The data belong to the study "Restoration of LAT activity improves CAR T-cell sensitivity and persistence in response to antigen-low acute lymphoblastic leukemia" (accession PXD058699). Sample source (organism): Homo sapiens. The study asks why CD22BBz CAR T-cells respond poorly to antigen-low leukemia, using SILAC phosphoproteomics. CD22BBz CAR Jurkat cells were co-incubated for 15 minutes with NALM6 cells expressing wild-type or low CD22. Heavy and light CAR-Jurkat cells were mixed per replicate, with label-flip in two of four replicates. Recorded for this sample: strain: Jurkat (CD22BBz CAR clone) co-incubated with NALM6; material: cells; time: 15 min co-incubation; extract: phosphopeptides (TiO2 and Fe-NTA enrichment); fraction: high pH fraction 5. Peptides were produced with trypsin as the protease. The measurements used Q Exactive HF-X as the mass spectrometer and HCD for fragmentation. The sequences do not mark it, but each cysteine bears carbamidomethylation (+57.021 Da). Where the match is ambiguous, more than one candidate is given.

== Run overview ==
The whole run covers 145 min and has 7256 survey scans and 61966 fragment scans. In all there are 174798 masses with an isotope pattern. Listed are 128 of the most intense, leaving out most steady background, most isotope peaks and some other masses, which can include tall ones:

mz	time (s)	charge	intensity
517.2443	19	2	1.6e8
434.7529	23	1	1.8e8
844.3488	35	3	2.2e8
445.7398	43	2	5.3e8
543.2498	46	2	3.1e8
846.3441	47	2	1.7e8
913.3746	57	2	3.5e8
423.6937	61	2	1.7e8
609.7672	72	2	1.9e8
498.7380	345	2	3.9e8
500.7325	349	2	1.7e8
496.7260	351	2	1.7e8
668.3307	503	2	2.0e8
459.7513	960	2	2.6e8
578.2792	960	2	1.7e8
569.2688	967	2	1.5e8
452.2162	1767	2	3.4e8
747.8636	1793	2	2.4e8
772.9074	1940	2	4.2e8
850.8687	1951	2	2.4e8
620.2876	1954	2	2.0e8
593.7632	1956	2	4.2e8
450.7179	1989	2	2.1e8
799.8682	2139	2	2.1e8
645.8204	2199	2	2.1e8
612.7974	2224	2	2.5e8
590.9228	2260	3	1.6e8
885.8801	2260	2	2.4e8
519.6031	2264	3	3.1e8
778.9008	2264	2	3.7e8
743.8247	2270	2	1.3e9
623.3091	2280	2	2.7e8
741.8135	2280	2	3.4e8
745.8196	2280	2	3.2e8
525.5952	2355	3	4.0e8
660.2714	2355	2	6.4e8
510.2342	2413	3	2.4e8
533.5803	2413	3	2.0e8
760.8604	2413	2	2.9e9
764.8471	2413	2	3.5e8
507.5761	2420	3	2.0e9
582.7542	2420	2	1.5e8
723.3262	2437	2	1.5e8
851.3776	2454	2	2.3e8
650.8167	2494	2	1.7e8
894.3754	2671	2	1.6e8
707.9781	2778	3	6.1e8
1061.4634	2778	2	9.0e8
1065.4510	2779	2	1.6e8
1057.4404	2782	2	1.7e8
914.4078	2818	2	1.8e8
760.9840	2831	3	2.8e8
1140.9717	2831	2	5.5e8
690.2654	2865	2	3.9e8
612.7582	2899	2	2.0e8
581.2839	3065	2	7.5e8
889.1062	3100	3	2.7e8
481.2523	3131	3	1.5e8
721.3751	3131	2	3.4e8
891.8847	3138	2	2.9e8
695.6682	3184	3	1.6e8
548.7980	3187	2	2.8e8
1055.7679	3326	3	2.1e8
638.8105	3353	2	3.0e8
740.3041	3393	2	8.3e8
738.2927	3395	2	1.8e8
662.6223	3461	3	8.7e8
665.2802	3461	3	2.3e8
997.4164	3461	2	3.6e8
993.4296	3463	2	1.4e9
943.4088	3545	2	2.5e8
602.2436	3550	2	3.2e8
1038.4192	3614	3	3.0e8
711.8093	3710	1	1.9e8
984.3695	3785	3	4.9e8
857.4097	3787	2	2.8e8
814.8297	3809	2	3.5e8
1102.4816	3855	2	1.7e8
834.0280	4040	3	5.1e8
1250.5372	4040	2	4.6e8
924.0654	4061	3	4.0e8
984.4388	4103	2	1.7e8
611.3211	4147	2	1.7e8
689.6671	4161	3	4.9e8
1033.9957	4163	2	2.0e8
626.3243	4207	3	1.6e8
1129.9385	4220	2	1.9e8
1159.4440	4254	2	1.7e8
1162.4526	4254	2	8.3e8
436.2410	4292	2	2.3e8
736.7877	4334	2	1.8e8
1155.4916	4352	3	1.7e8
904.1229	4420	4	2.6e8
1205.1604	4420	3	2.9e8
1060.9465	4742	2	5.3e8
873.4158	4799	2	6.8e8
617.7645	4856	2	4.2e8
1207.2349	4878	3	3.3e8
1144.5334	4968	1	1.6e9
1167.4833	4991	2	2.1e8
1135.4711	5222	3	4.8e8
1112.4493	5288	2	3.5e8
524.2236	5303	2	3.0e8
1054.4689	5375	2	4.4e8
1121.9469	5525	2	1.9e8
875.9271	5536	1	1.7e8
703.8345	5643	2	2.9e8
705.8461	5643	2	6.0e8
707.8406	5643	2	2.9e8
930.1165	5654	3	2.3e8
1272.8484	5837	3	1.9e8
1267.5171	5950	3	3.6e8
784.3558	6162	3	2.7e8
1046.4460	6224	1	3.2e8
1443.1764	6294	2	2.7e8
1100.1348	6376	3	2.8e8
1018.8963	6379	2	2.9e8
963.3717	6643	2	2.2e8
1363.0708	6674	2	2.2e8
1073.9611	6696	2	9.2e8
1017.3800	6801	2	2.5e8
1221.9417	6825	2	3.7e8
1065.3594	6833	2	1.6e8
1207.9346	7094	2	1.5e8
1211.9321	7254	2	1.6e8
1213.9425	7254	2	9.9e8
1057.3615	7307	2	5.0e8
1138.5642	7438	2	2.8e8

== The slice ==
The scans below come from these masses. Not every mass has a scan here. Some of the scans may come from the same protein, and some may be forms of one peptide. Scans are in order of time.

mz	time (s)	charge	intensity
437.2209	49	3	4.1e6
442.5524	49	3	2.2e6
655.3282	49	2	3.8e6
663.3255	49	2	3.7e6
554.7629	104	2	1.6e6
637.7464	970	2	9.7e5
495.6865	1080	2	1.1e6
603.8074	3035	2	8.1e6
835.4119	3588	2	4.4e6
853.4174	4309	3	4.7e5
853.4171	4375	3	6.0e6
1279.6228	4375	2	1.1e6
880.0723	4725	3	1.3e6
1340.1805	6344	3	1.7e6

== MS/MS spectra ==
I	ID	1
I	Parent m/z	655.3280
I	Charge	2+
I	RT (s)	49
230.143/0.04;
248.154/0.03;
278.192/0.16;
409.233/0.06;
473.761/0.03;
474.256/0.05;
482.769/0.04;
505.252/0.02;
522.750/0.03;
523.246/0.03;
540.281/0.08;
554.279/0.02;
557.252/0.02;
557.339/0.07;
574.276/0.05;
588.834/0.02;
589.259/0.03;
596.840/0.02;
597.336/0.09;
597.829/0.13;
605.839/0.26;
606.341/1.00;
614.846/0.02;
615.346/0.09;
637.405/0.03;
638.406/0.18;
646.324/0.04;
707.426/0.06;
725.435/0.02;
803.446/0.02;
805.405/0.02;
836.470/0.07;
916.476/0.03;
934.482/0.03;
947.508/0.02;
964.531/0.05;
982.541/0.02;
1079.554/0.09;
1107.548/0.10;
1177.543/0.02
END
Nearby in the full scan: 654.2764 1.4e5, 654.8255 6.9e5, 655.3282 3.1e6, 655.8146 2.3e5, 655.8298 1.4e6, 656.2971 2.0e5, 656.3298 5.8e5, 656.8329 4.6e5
Suggested sequence: K[Label:2H(4)]DQES[Phospho]PK[Label:2H(4)]MPR[Label:13C(6)]
Match probability: 99%
Other contenders: none close
Interpreted peaks:
  278.192 y(2)
  409.233 y(3)
  638.406 y(5)
  805.405 y(6)
  1177.543 y(9)
  248.154 b(2)
  505.252 b(4)
  707.426 y(6)-H3PO4
  836.470 y(7)-H3PO4
  964.531 y(8)-H3PO4
  482.769 y(8)-H3PO4 2+
  522.750 y(8)-H2O 2+
  523.246 y(8)-NH3 2+
  1079.554 y(9)-H3PO4
  540.281 y(9)-H3PO4 2+
  230.143 b(2)-H2O
  574.276 b(5)-H3PO4
  803.446 b(7)-H3PO4
  606.341 p-H3PO4 2+
  646.324 p-H2O 2+

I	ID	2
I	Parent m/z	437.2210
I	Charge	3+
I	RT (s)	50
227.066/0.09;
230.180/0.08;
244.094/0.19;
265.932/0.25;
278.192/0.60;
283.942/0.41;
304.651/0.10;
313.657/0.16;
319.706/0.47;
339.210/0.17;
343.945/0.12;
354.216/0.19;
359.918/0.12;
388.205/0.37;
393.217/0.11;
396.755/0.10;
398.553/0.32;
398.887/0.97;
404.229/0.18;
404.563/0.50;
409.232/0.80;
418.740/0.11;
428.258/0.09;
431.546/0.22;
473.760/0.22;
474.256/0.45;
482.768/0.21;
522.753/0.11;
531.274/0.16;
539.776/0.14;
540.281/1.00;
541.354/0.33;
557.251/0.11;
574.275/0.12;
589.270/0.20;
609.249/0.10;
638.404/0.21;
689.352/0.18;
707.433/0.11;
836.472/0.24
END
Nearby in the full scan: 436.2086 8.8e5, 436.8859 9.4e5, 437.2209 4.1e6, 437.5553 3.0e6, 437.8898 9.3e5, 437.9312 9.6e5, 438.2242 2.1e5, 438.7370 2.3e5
The same neutral mass as scan 1, at another charge and at about the same time. Recurring here: scan 1's y(2), y(3) and y(5).
Suggested sequence: K[Label:2H(4)]DQES[Phospho]PK[Label:2H(4)]MPR[Label:13C(6)]
Match probability: 99%
Other contenders: none close
Interpreted peaks:
  278.192 y(2)
  409.232 y(3)
  541.354 y(4)
  638.404 y(5)
  319.706 y(5) 2+
  589.270 y(9) 2+
  707.433 y(6)-H3PO4
  354.216 y(6)-H3PO4 2+
  836.472 y(7)-H3PO4
  418.740 y(7)-H3PO4 2+
  482.768 y(8)-H3PO4 2+
  522.753 y(8)-H2O 2+
  540.281 y(9)-H3PO4 2+
  574.275 b(5)-H3PO4
  404.563 p-H3PO4 3+
  431.546 p-NH3 3+
  230.180 int PK[Label:2H(4)]
  244.094 int DQ

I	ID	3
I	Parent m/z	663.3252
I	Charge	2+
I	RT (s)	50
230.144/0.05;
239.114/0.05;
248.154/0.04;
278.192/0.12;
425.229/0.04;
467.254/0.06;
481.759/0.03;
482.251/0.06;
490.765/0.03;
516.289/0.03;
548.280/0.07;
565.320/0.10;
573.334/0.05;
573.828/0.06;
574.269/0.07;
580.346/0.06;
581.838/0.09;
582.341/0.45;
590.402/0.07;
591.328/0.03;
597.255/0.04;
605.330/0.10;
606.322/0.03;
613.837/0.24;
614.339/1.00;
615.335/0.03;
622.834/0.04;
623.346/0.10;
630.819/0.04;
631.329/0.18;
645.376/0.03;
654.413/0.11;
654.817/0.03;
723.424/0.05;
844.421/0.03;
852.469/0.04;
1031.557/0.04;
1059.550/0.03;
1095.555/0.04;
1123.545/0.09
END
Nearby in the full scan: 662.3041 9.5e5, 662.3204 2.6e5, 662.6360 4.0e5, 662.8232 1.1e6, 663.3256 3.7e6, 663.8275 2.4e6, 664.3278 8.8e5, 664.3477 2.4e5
Against scan 1, this peptide measures about 15.99 Da heavier. Recurring here: that scan's b(2) and y(2). Moved by the same mass: that scan's y(3) to 425.229, y(5) to 654.413.
Suggested sequence: K[Label:2H(4)]DQES[Phospho]PK[Label:2H(4)]M[Oxidation]PR[Label:13C(6)]
Match probability: 99%
Other contenders: none close
Interpreted peaks:
  278.192 y(2)
  425.229 y(3)
  654.413 y(5)
  248.154 b(2)
  590.402 y(5)-CH4SO
  723.424 y(6)-H3PO4
  852.469 y(7)-H3PO4
  490.765 y(8)-H3PO4 2+
  1095.555 y(9)-H3PO4
  548.280 y(9)-H3PO4 2+
  230.144 b(2)-H2O
  574.269 b(5)-H3PO4
  614.339 p-H3PO4 2+
  631.329 p-CH4SO 2+
  654.817 p-NH3 2+

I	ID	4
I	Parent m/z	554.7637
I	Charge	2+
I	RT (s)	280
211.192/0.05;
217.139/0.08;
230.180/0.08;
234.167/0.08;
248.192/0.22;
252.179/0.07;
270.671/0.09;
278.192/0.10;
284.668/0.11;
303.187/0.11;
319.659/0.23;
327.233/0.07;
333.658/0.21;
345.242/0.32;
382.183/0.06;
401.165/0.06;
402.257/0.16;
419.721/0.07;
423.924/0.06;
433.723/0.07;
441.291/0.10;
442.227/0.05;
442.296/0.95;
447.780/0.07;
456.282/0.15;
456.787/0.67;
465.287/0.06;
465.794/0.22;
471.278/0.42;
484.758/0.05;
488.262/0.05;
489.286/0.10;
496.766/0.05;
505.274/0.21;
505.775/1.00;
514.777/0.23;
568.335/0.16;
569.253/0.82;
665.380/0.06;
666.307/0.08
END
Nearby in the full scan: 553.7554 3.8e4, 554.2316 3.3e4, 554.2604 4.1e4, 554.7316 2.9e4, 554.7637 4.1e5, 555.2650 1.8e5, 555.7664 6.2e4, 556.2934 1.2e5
Suggested sequence: AR[Label:13C(6)]S[Phospho]VS[Phospho]PPPK[Label:2H(4)]
Match probability: 99%
Other contenders: none close
Interpreted peaks:
  248.192 y(2)
  345.242 y(3)
  442.296 y(4)
  234.167 b(2)
  401.165 b(3)
  230.180 y(2)-H2O
  327.233 y(3)-H2O
  217.139 b(2)-NH3
  303.187 b(3)-H3PO4
  402.257 b(4)-H3PO4
  569.253 b(5)-H3PO4
  666.307 b(6)-H3PO4
  333.658 b(6)-H3PO4 2+
  382.183 b(7)-H3PO4 2+
  505.775 p-H3PO4 2+

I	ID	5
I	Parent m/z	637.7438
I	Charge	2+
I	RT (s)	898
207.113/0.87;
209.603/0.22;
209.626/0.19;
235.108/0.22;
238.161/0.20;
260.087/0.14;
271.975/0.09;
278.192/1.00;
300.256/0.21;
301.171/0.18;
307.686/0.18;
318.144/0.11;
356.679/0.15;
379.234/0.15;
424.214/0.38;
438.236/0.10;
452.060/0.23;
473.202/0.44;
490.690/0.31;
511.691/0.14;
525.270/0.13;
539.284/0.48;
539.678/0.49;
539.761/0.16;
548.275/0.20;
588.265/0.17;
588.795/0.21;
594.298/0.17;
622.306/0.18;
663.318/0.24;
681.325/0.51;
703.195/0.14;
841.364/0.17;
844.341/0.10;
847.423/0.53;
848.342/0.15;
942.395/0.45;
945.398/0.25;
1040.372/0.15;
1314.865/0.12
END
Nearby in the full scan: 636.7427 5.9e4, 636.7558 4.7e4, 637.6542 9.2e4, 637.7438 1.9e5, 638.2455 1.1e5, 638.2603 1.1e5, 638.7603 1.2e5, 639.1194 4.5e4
Suggested sequence: SFTCSS[Phospho]SAEGR[Label:13C(6)]
Match probability: 80%
Other contenders: SFTCS[Phospho]SSAEGR[Label:13C(6)] [15%]
Interpreted peaks under the best match:
  238.161 y(2)
  438.236 y(4)
  525.270 y(5)
  1040.372 y(9)
  235.108 b(2)
  594.298 y(6)-H3PO4
  681.325 y(7)-H3PO4
  841.364 y(8)-H3PO4
  942.395 y(9)-H3PO4
  511.691 y(9)-H2O 2+
  318.144 b(3)-H2O
  207.113 a(2)

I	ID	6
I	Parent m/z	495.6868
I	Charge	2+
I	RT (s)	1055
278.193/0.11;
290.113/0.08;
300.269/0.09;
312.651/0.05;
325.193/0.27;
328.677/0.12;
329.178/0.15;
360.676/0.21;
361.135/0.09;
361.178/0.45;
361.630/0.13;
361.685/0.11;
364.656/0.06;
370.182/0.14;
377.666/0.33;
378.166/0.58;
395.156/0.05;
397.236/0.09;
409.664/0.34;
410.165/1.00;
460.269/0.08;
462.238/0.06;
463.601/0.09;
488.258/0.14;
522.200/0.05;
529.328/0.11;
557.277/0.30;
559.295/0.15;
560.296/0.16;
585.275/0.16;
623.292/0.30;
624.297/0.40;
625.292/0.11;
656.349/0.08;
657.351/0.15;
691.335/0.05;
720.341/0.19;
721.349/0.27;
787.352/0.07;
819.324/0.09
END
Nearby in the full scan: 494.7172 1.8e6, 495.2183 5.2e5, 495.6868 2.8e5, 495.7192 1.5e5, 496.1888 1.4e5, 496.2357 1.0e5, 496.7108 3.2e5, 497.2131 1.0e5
Suggested sequence: DGYS[Phospho]YGSR[Label:13C(6)]
Match probability: 99%
Other contenders: none close
Interpreted peaks:
  325.193 y(3)
  488.258 y(4)
  409.664 y(6) 2+
  557.277 y(5)-H3PO4
  720.341 y(6)-H3PO4
  360.676 y(6)-H3PO4 2+

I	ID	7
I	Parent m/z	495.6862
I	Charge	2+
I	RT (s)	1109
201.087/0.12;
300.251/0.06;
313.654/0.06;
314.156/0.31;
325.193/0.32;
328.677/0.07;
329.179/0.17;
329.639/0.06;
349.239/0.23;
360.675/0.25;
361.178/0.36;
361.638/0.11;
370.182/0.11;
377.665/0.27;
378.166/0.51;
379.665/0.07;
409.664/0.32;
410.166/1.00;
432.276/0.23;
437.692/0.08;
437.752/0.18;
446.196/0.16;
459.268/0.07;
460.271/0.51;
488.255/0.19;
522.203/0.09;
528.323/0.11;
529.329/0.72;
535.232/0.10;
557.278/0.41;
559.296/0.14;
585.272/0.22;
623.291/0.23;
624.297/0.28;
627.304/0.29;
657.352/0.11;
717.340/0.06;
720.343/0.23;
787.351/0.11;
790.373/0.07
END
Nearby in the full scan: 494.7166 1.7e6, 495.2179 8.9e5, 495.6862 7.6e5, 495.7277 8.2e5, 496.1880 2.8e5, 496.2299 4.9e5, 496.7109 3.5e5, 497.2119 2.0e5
The same precursor as scan 6. The peaks in common include scan 6's y(3), y(4) and y(6) 2+.
Suggested sequence: DGYS[Phospho]YGSR[Label:13C(6)]
Match probability: 99%
Other contenders: none close
Interpreted peaks:
  325.193 y(3)
  488.255 y(4)
  409.664 y(6) 2+
  557.278 y(5)-H3PO4
  720.343 y(6)-H3PO4
  360.675 y(6)-H3PO4 2+

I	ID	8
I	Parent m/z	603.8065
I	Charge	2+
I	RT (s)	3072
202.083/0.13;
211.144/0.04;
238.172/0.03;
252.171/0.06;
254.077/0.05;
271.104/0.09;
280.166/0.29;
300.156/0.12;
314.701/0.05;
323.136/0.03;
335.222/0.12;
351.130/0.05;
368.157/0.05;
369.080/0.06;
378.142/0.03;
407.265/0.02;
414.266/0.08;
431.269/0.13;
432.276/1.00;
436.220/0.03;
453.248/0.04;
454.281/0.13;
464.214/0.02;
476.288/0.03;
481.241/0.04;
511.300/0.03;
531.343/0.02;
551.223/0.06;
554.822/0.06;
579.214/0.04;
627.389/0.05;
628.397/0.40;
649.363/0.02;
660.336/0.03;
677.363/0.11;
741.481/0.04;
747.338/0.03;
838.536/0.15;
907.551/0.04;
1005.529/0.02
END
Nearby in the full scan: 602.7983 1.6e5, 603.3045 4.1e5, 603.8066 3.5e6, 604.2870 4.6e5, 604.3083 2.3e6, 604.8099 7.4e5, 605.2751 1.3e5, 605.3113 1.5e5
Suggested sequence: SNS[Phospho]PLPVPPSK[Label:2H(4)]
Match probability: 99%
Other contenders: none close
Interpreted peaks:
  238.172 y(2)
  335.222 y(3)
  432.276 y(4)
  531.343 y(5)
  628.397 y(6)
  314.701 y(6) 2+
  741.481 y(7)
  838.536 y(8)
  1005.529 y(9)
  202.083 b(2)
  369.080 b(3)
  579.214 b(5)
  414.266 y(4)-H2O
  907.551 y(9)-H3PO4
  454.281 y(9)-H3PO4 2+
  511.300 y(10)-H3PO4 2+
  271.104 b(3)-H3PO4
  368.157 b(4)-H3PO4
  481.241 b(5)-H3PO4
  677.363 b(7)-H3PO4
  551.223 a(5)
  554.822 p-H3PO4 2+
  211.144 int PL
  378.142 int S[Phospho]PL
  407.265 int PLPV

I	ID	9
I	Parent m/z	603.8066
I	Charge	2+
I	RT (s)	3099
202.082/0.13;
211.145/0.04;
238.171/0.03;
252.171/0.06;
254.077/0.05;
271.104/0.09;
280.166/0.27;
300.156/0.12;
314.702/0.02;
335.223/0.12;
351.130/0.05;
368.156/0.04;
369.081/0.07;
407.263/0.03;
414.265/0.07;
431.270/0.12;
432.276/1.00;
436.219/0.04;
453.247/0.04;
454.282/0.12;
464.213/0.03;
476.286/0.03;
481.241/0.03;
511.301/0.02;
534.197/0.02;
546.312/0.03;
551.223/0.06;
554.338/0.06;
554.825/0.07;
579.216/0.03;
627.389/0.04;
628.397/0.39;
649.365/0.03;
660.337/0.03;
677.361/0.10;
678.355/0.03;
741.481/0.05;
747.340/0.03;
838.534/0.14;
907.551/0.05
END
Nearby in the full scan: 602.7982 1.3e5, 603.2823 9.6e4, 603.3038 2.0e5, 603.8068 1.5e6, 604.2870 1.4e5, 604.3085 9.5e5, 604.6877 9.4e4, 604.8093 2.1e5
Same precursor as scan 8 and at about the same time. Shared peaks include that scan's b(5), y(2), y(3), y(4), y(6), y(6) 2+, y(7) and y(8).
Suggested sequence: SNS[Phospho]PLPVPPSK[Label:2H(4)]
Match probability: 99%
Other contenders: none close
Interpreted peaks:
  238.171 y(2)
  335.223 y(3)
  432.276 y(4)
  628.397 y(6)
  314.702 y(6) 2+
  741.481 y(7)
  838.534 y(8)
  202.082 b(2)
  369.081 b(3)
  579.216 b(5)
  414.265 y(4)-H2O
  907.551 y(9)-H3PO4
  454.282 y(9)-H3PO4 2+
  511.301 y(10)-H3PO4 2+
  271.104 b(3)-H3PO4
  368.156 b(4)-H3PO4
  481.241 b(5)-H3PO4
  677.361 b(7)-H3PO4
  551.223 a(5)
  211.145 int PL
  407.263 int PLPV

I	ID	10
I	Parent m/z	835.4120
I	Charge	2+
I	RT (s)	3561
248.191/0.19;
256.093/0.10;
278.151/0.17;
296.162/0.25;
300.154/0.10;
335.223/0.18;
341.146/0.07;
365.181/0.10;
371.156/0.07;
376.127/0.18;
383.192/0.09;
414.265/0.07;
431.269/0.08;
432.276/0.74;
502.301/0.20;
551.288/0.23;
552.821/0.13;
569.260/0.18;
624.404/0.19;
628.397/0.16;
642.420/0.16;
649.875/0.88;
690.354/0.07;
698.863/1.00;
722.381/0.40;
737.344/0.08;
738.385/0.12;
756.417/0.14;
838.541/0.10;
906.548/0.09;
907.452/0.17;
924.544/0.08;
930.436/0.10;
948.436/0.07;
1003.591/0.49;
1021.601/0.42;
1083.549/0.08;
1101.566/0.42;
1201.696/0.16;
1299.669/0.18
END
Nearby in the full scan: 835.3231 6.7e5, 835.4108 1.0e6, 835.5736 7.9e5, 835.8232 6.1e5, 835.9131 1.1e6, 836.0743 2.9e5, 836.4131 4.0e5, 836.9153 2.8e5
Suggested sequence: GESPPTPPGQPPIS[Phospho]PK[Label:2H(4)]
Match probability: 99%
Other contenders: none close
Interpreted peaks:
  248.191 y(2)
  722.381 y(6)
  907.452 y(8)
  1101.566 y(10)
  551.288 y(10) 2+
  1299.669 y(12)
  698.863 y(13) 2+
  371.156 b(4)
  569.260 b(6)
  948.436 b(10)
  624.404 y(6)-H3PO4
  906.548 y(9)-H3PO4
  1003.591 y(10)-H3PO4
  1083.549 y(10)-H2O
  502.301 y(10)-H3PO4 2+
  552.821 y(11)-H3PO4 2+
  1201.696 y(12)-H3PO4
  649.875 y(13)-H3PO4 2+
  690.354 y(13)-NH3 2+
  256.093 b(3)-H2O
  930.436 b(10)-H2O
  278.151 int PPT-H2O
  296.162 int PPT
  383.192 int SPPT

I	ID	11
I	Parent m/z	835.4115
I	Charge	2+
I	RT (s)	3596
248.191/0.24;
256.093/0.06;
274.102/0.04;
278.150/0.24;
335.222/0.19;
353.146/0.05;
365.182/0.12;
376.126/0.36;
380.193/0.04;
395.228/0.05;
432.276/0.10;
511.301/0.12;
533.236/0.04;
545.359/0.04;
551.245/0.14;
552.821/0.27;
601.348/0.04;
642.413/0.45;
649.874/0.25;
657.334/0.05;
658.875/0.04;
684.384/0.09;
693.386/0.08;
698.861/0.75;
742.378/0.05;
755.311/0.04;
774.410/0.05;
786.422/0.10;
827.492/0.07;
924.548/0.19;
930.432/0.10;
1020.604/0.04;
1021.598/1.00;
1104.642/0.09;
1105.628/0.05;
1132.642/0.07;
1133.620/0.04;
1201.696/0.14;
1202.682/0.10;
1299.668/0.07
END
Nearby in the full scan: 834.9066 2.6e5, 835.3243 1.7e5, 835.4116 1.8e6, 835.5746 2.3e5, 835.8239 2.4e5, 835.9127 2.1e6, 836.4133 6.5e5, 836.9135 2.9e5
The same precursor as scan 10. A modification may sit on another residue here, which would move the fragments between the two sites. Recurring here: that scan's y(2), y(12) and y(13) 2+.
Suggested sequence: GESPPT[Phospho]PPGQPPISPK[Label:2H(4)]
Match probability: 99%
Other contenders: none close
Interpreted peaks:
  248.191 y(2)
  335.222 y(3)
  545.359 y(5)
  642.413 y(6)
  827.492 y(8)
  924.548 y(9)
  1021.598 y(10)
  511.301 y(10) 2+
  1299.668 y(12)
  698.861 y(13) 2+
  742.378 y(14) 2+
  274.102 b(3)
  1104.642 y(11)-H3PO4
  552.821 y(11)-H3PO4 2+
  1201.696 y(12)-H3PO4
  601.348 y(12)-H3PO4 2+
  649.874 y(13)-H3PO4 2+
  693.386 y(14)-H3PO4 2+
  256.093 b(3)-H2O
  353.146 b(4)-H2O
  551.245 b(6)-H3PO4
  930.432 b(10)-H3PO4
  786.422 p-H3PO4 2+
  376.126 int PPT[Phospho]
  380.193 int PPGQ
  395.228 int PPIS

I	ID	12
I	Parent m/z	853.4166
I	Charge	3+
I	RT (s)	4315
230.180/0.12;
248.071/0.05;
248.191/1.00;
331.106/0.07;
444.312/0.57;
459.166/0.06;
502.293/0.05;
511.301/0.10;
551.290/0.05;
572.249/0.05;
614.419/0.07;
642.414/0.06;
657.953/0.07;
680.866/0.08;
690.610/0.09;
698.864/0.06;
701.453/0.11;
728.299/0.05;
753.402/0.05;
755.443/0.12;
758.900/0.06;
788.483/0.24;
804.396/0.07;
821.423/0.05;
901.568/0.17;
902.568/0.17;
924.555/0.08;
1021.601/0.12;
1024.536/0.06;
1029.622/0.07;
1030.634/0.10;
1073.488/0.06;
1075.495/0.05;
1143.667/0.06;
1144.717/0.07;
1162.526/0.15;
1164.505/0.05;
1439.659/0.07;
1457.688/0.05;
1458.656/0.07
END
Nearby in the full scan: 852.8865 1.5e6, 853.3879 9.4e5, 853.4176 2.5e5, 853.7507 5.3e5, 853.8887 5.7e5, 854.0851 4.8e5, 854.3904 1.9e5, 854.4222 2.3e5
Against scan 11, the neutral mass is about 888.42 Da heavier. Shared peaks include scan 11's y(2), y(6), y(9), y(10), y(10) 2+ and y(13) 2+. Moved by the same mass: scan 11's b(3) to 1162.526 (b(11) here).
Suggested sequence: DSPLGPCR[Label:13C(6)]GESPPT[Phospho]PPGQPPISPK[Label:2H(4)]
Match probability: 85%
Other contenders: none close
Interpreted peaks:
  248.191 y(2)
  642.414 y(6)
  924.555 y(9)
  1021.601 y(10)
  511.301 y(10) 2+
  698.864 y(13) 2+
  1075.495 b(10)
  1162.526 b(11)
  230.180 y(2)-H2O
  1024.536 y(20)-H3PO4 2+
  1439.659 b(14)-H3PO4

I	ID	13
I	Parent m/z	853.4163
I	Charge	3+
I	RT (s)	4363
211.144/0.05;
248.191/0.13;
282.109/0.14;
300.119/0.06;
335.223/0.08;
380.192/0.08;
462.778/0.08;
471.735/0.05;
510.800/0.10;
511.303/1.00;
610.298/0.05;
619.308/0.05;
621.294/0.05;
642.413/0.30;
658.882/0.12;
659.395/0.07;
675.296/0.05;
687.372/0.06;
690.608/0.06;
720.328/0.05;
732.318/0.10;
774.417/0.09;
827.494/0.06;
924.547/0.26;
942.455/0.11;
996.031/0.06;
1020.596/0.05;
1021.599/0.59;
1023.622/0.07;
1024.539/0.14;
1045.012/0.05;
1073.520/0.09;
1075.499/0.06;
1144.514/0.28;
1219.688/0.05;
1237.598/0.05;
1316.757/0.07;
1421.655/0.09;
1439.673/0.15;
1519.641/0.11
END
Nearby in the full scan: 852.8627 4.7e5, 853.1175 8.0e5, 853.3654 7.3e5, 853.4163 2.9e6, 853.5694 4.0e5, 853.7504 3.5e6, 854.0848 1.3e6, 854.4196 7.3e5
Same precursor as scan 12. A modification may sit on another residue here, which would move the fragments between the two sites. The peaks in common include scan 12's b(10), y(2), y(6), y(9), y(10) and y(10) 2+.
Suggested sequence: DSPLGPCR[Label:13C(6)]GES[Phospho]PPTPPGQPPISPK[Label:2H(4)]
Match probability: 99%
Other contenders: none close
Interpreted peaks:
  248.191 y(2)
  335.223 y(3)
  642.413 y(6)
  827.494 y(8)
  924.547 y(9)
  462.778 y(9) 2+
  1021.599 y(10)
  511.303 y(10) 2+
  1219.688 y(12)
  1316.757 y(13)
  658.882 y(13) 2+
  1045.012 y(19) 2+
  1073.520 y(20) 2+
  300.119 b(3)
  1075.499 b(10)
  996.031 y(19)-H3PO4 2+
  1024.539 y(20)-H3PO4 2+
  282.109 b(3)-H2O
  1144.514 b(11)-H3PO4
  621.294 b(12)-H3PO4 2+
  1439.673 b(14)-H3PO4
  1519.641 b(14)-H2O
  211.144 int PL
  380.192 int PPGQ
  687.372 int PLGPCR[Label:13C(6)]

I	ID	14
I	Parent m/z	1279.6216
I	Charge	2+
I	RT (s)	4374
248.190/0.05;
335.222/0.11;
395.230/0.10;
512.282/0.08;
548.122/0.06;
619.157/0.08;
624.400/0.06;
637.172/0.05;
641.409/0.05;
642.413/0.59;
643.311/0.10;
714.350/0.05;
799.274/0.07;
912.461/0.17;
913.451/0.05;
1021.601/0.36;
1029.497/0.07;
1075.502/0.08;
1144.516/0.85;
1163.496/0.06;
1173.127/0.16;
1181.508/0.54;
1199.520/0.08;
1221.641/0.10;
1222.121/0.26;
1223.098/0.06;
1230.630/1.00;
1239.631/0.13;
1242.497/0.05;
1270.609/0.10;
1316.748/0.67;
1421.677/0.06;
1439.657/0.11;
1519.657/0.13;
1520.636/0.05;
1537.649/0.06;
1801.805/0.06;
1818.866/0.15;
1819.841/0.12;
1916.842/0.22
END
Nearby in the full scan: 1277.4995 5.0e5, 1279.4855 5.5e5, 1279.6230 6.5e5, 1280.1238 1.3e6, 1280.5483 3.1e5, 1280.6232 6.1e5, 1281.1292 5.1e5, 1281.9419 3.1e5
The same neutral mass as scan 12, at another charge. A modification may sit on another residue here, which would move the fragments between the two sites. Shared peaks include scan 12's b(10), y(2), y(6) and y(10).
Suggested sequence: DSPLGPCR[Label:13C(6)]GES[Phospho]PPTPPGQPPISPK[Label:2H(4)]
Match probability: 85%
Other contenders: none close
Interpreted peaks:
  248.190 y(2)
  335.222 y(3)
  642.413 y(6)
  1021.601 y(10)
  1316.748 y(13)
  1222.121 y(23) 2+
  1075.502 b(10)
  1242.497 b(11)
  1537.649 b(14)
  1916.842 b(18)
  624.400 y(6)-H2O
  1173.127 y(23)-H3PO4 2+
  1144.516 b(11)-H3PO4
  1439.657 b(14)-H3PO4
  1519.657 b(14)-H2O
  1520.636 b(14)-NH3
  1818.866 b(18)-H3PO4
  1230.630 p-H3PO4 2+
  1270.609 p-H2O 2+
  395.230 int PPIS

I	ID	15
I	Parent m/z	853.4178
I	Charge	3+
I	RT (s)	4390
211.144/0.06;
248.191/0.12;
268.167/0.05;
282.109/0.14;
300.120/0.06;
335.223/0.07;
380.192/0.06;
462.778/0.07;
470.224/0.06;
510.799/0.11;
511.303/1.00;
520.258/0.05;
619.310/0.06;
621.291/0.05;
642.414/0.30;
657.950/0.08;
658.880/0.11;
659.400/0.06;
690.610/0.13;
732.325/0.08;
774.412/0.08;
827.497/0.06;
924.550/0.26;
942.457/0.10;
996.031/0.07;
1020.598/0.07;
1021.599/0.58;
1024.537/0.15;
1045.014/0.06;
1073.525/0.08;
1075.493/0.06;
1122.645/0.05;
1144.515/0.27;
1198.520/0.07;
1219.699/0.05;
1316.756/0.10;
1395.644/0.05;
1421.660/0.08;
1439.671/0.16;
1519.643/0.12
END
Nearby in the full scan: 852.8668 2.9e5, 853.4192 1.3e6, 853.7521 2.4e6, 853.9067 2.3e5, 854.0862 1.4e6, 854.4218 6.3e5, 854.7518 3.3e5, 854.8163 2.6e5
Same neutral mass as scan 14, in a different charge state and at about the same time. Shared peaks include that scan's b(10), y(2), y(3), y(6), y(10) and y(13).
Suggested sequence: DSPLGPCR[Label:13C(6)]GES[Phospho]PPTPPGQPPISPK[Label:2H(4)]
Match probability: 99%
Other contenders: none close
Interpreted peaks:
  248.191 y(2)
  335.223 y(3)
  642.414 y(6)
  827.497 y(8)
  924.550 y(9)
  462.778 y(9) 2+
  1021.599 y(10)
  511.303 y(10) 2+
  1122.645 y(11)
  1219.699 y(12)
  1316.756 y(13)
  658.880 y(13) 2+
  1045.014 y(19) 2+
  1073.525 y(20) 2+
  300.120 b(3)
  470.224 b(5)
  1075.493 b(10)
  996.031 y(19)-H3PO4 2+
  1024.537 y(20)-H3PO4 2+
  282.109 b(3)-H2O
  1144.515 b(11)-H3PO4
  621.291 b(12)-H3PO4 2+
  1439.671 b(14)-H3PO4
  1519.643 b(14)-H2O
  211.144 int PL
  268.167 int PLG
  380.192 int PPGQ

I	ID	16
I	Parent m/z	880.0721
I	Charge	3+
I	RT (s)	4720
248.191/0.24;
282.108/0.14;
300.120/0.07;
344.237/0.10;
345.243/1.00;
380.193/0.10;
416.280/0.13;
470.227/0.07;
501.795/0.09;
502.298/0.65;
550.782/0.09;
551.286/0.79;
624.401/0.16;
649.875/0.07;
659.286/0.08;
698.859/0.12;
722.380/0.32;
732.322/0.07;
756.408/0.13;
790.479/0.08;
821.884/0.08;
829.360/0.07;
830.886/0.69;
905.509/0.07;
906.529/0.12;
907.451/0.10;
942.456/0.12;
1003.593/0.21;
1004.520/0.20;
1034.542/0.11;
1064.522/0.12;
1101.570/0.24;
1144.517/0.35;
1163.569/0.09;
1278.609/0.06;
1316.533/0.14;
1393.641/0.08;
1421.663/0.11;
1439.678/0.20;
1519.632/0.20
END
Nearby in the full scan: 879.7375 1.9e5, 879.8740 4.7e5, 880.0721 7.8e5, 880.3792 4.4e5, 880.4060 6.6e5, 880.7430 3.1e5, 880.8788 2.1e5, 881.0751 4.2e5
Compared with scan 15, the neutral mass is about 79.96 Da heavier. Shared peaks include that scan's b(3), b(5) and y(2). Shifted by that mass, divided by the ion's charge: scan 15's y(6) to 722.380, y(8) to 907.451, y(9) to 1004.520, y(10) to 1101.570, y(10) 2+ to 551.286.
Suggested sequence: DSPLGPCR[Label:13C(6)]GES[Phospho]PPTPPGQPPIS[Phospho]PK[Label:2H(4)]
Match probability: 90%
Other contenders: none close
Interpreted peaks:
  248.191 y(2)
  722.380 y(6)
  907.451 y(8)
  1004.520 y(9)
  1101.570 y(10)
  551.286 y(10) 2+
  698.859 y(13) 2+
  300.120 b(3)
  470.227 b(5)
  624.401 y(6)-H3PO4
  906.529 y(9)-H3PO4
  1003.593 y(10)-H3PO4
  502.298 y(10)-H3PO4 2+
  649.875 y(13)-H3PO4 2+
  1064.522 y(20)-H3PO4 2+
  282.108 b(3)-H2O
  1144.517 b(11)-H3PO4
  1439.678 b(14)-H3PO4
  1519.632 b(14)-H2O
  380.193 int PPGQ

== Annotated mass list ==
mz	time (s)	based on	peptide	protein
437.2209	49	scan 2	K[Label:2H(4)]DQES[Phospho]PK[Label:2H(4)]MPR[Label:13C(6)]	INPP5D
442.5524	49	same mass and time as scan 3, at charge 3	K[Label:2H(4)]DQES[Phospho]PK[Label:2H(4)]M[Oxidation]PR[Label:13C(6)]	INPP5D
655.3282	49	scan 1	K[Label:2H(4)]DQES[Phospho]PK[Label:2H(4)]MPR[Label:13C(6)]	INPP5D
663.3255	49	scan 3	K[Label:2H(4)]DQES[Phospho]PK[Label:2H(4)]M[Oxidation]PR[Label:13C(6)]	INPP5D
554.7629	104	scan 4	AR[Label:13C(6)]S[Phospho]VS[Phospho]PPPK[Label:2H(4)]	SRSF6
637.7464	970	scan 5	SFTCSS[Phospho]SAEGR[Label:13C(6)] (site uncertain)	INPP5D
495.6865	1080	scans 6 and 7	DGYS[Phospho]YGSR[Label:13C(6)]	SRSF6
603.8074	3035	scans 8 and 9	SNS[Phospho]PLPVPPSK[Label:2H(4)]	SRSF6
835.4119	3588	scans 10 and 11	GESPPT[Phospho]PPGQPPISPK[Label:2H(4)]	INPP5D
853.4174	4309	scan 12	DSPLGPCR[Label:13C(6)]GESPPT[Phospho]PPGQPPISPK[Label:2H(4)]	INPP5D
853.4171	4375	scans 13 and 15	DSPLGPCR[Label:13C(6)]GES[Phospho]PPTPPGQPPISPK[Label:2H(4)]	INPP5D
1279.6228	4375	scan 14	DSPLGPCR[Label:13C(6)]GES[Phospho]PPTPPGQPPISPK[Label:2H(4)]	INPP5D
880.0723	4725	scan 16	DSPLGPCR[Label:13C(6)]GES[Phospho]PPTPPGQPPIS[Phospho]PK[Label:2H(4)]	INPP5D
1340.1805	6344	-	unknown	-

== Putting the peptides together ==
- Scans 1, 2, 3, 5, 10, 11, 12, 13, 14, 15 and 16: 4 peptides of Phosphatidylinositol 3,4,5-trisphosphate 5-phosphatase 1 (INPP5D, Q92835). These scans cover residues 950-973, 1035-1044 and 1085-1095 of its 1189 residues.
- Scans 4, 6, 7, 8 and 9: 3 peptides of Serine/arginine-rich splicing factor 6 (SRSF6, Q13247). These scans cover residues 78-85 and 301-320 of its 344 residues.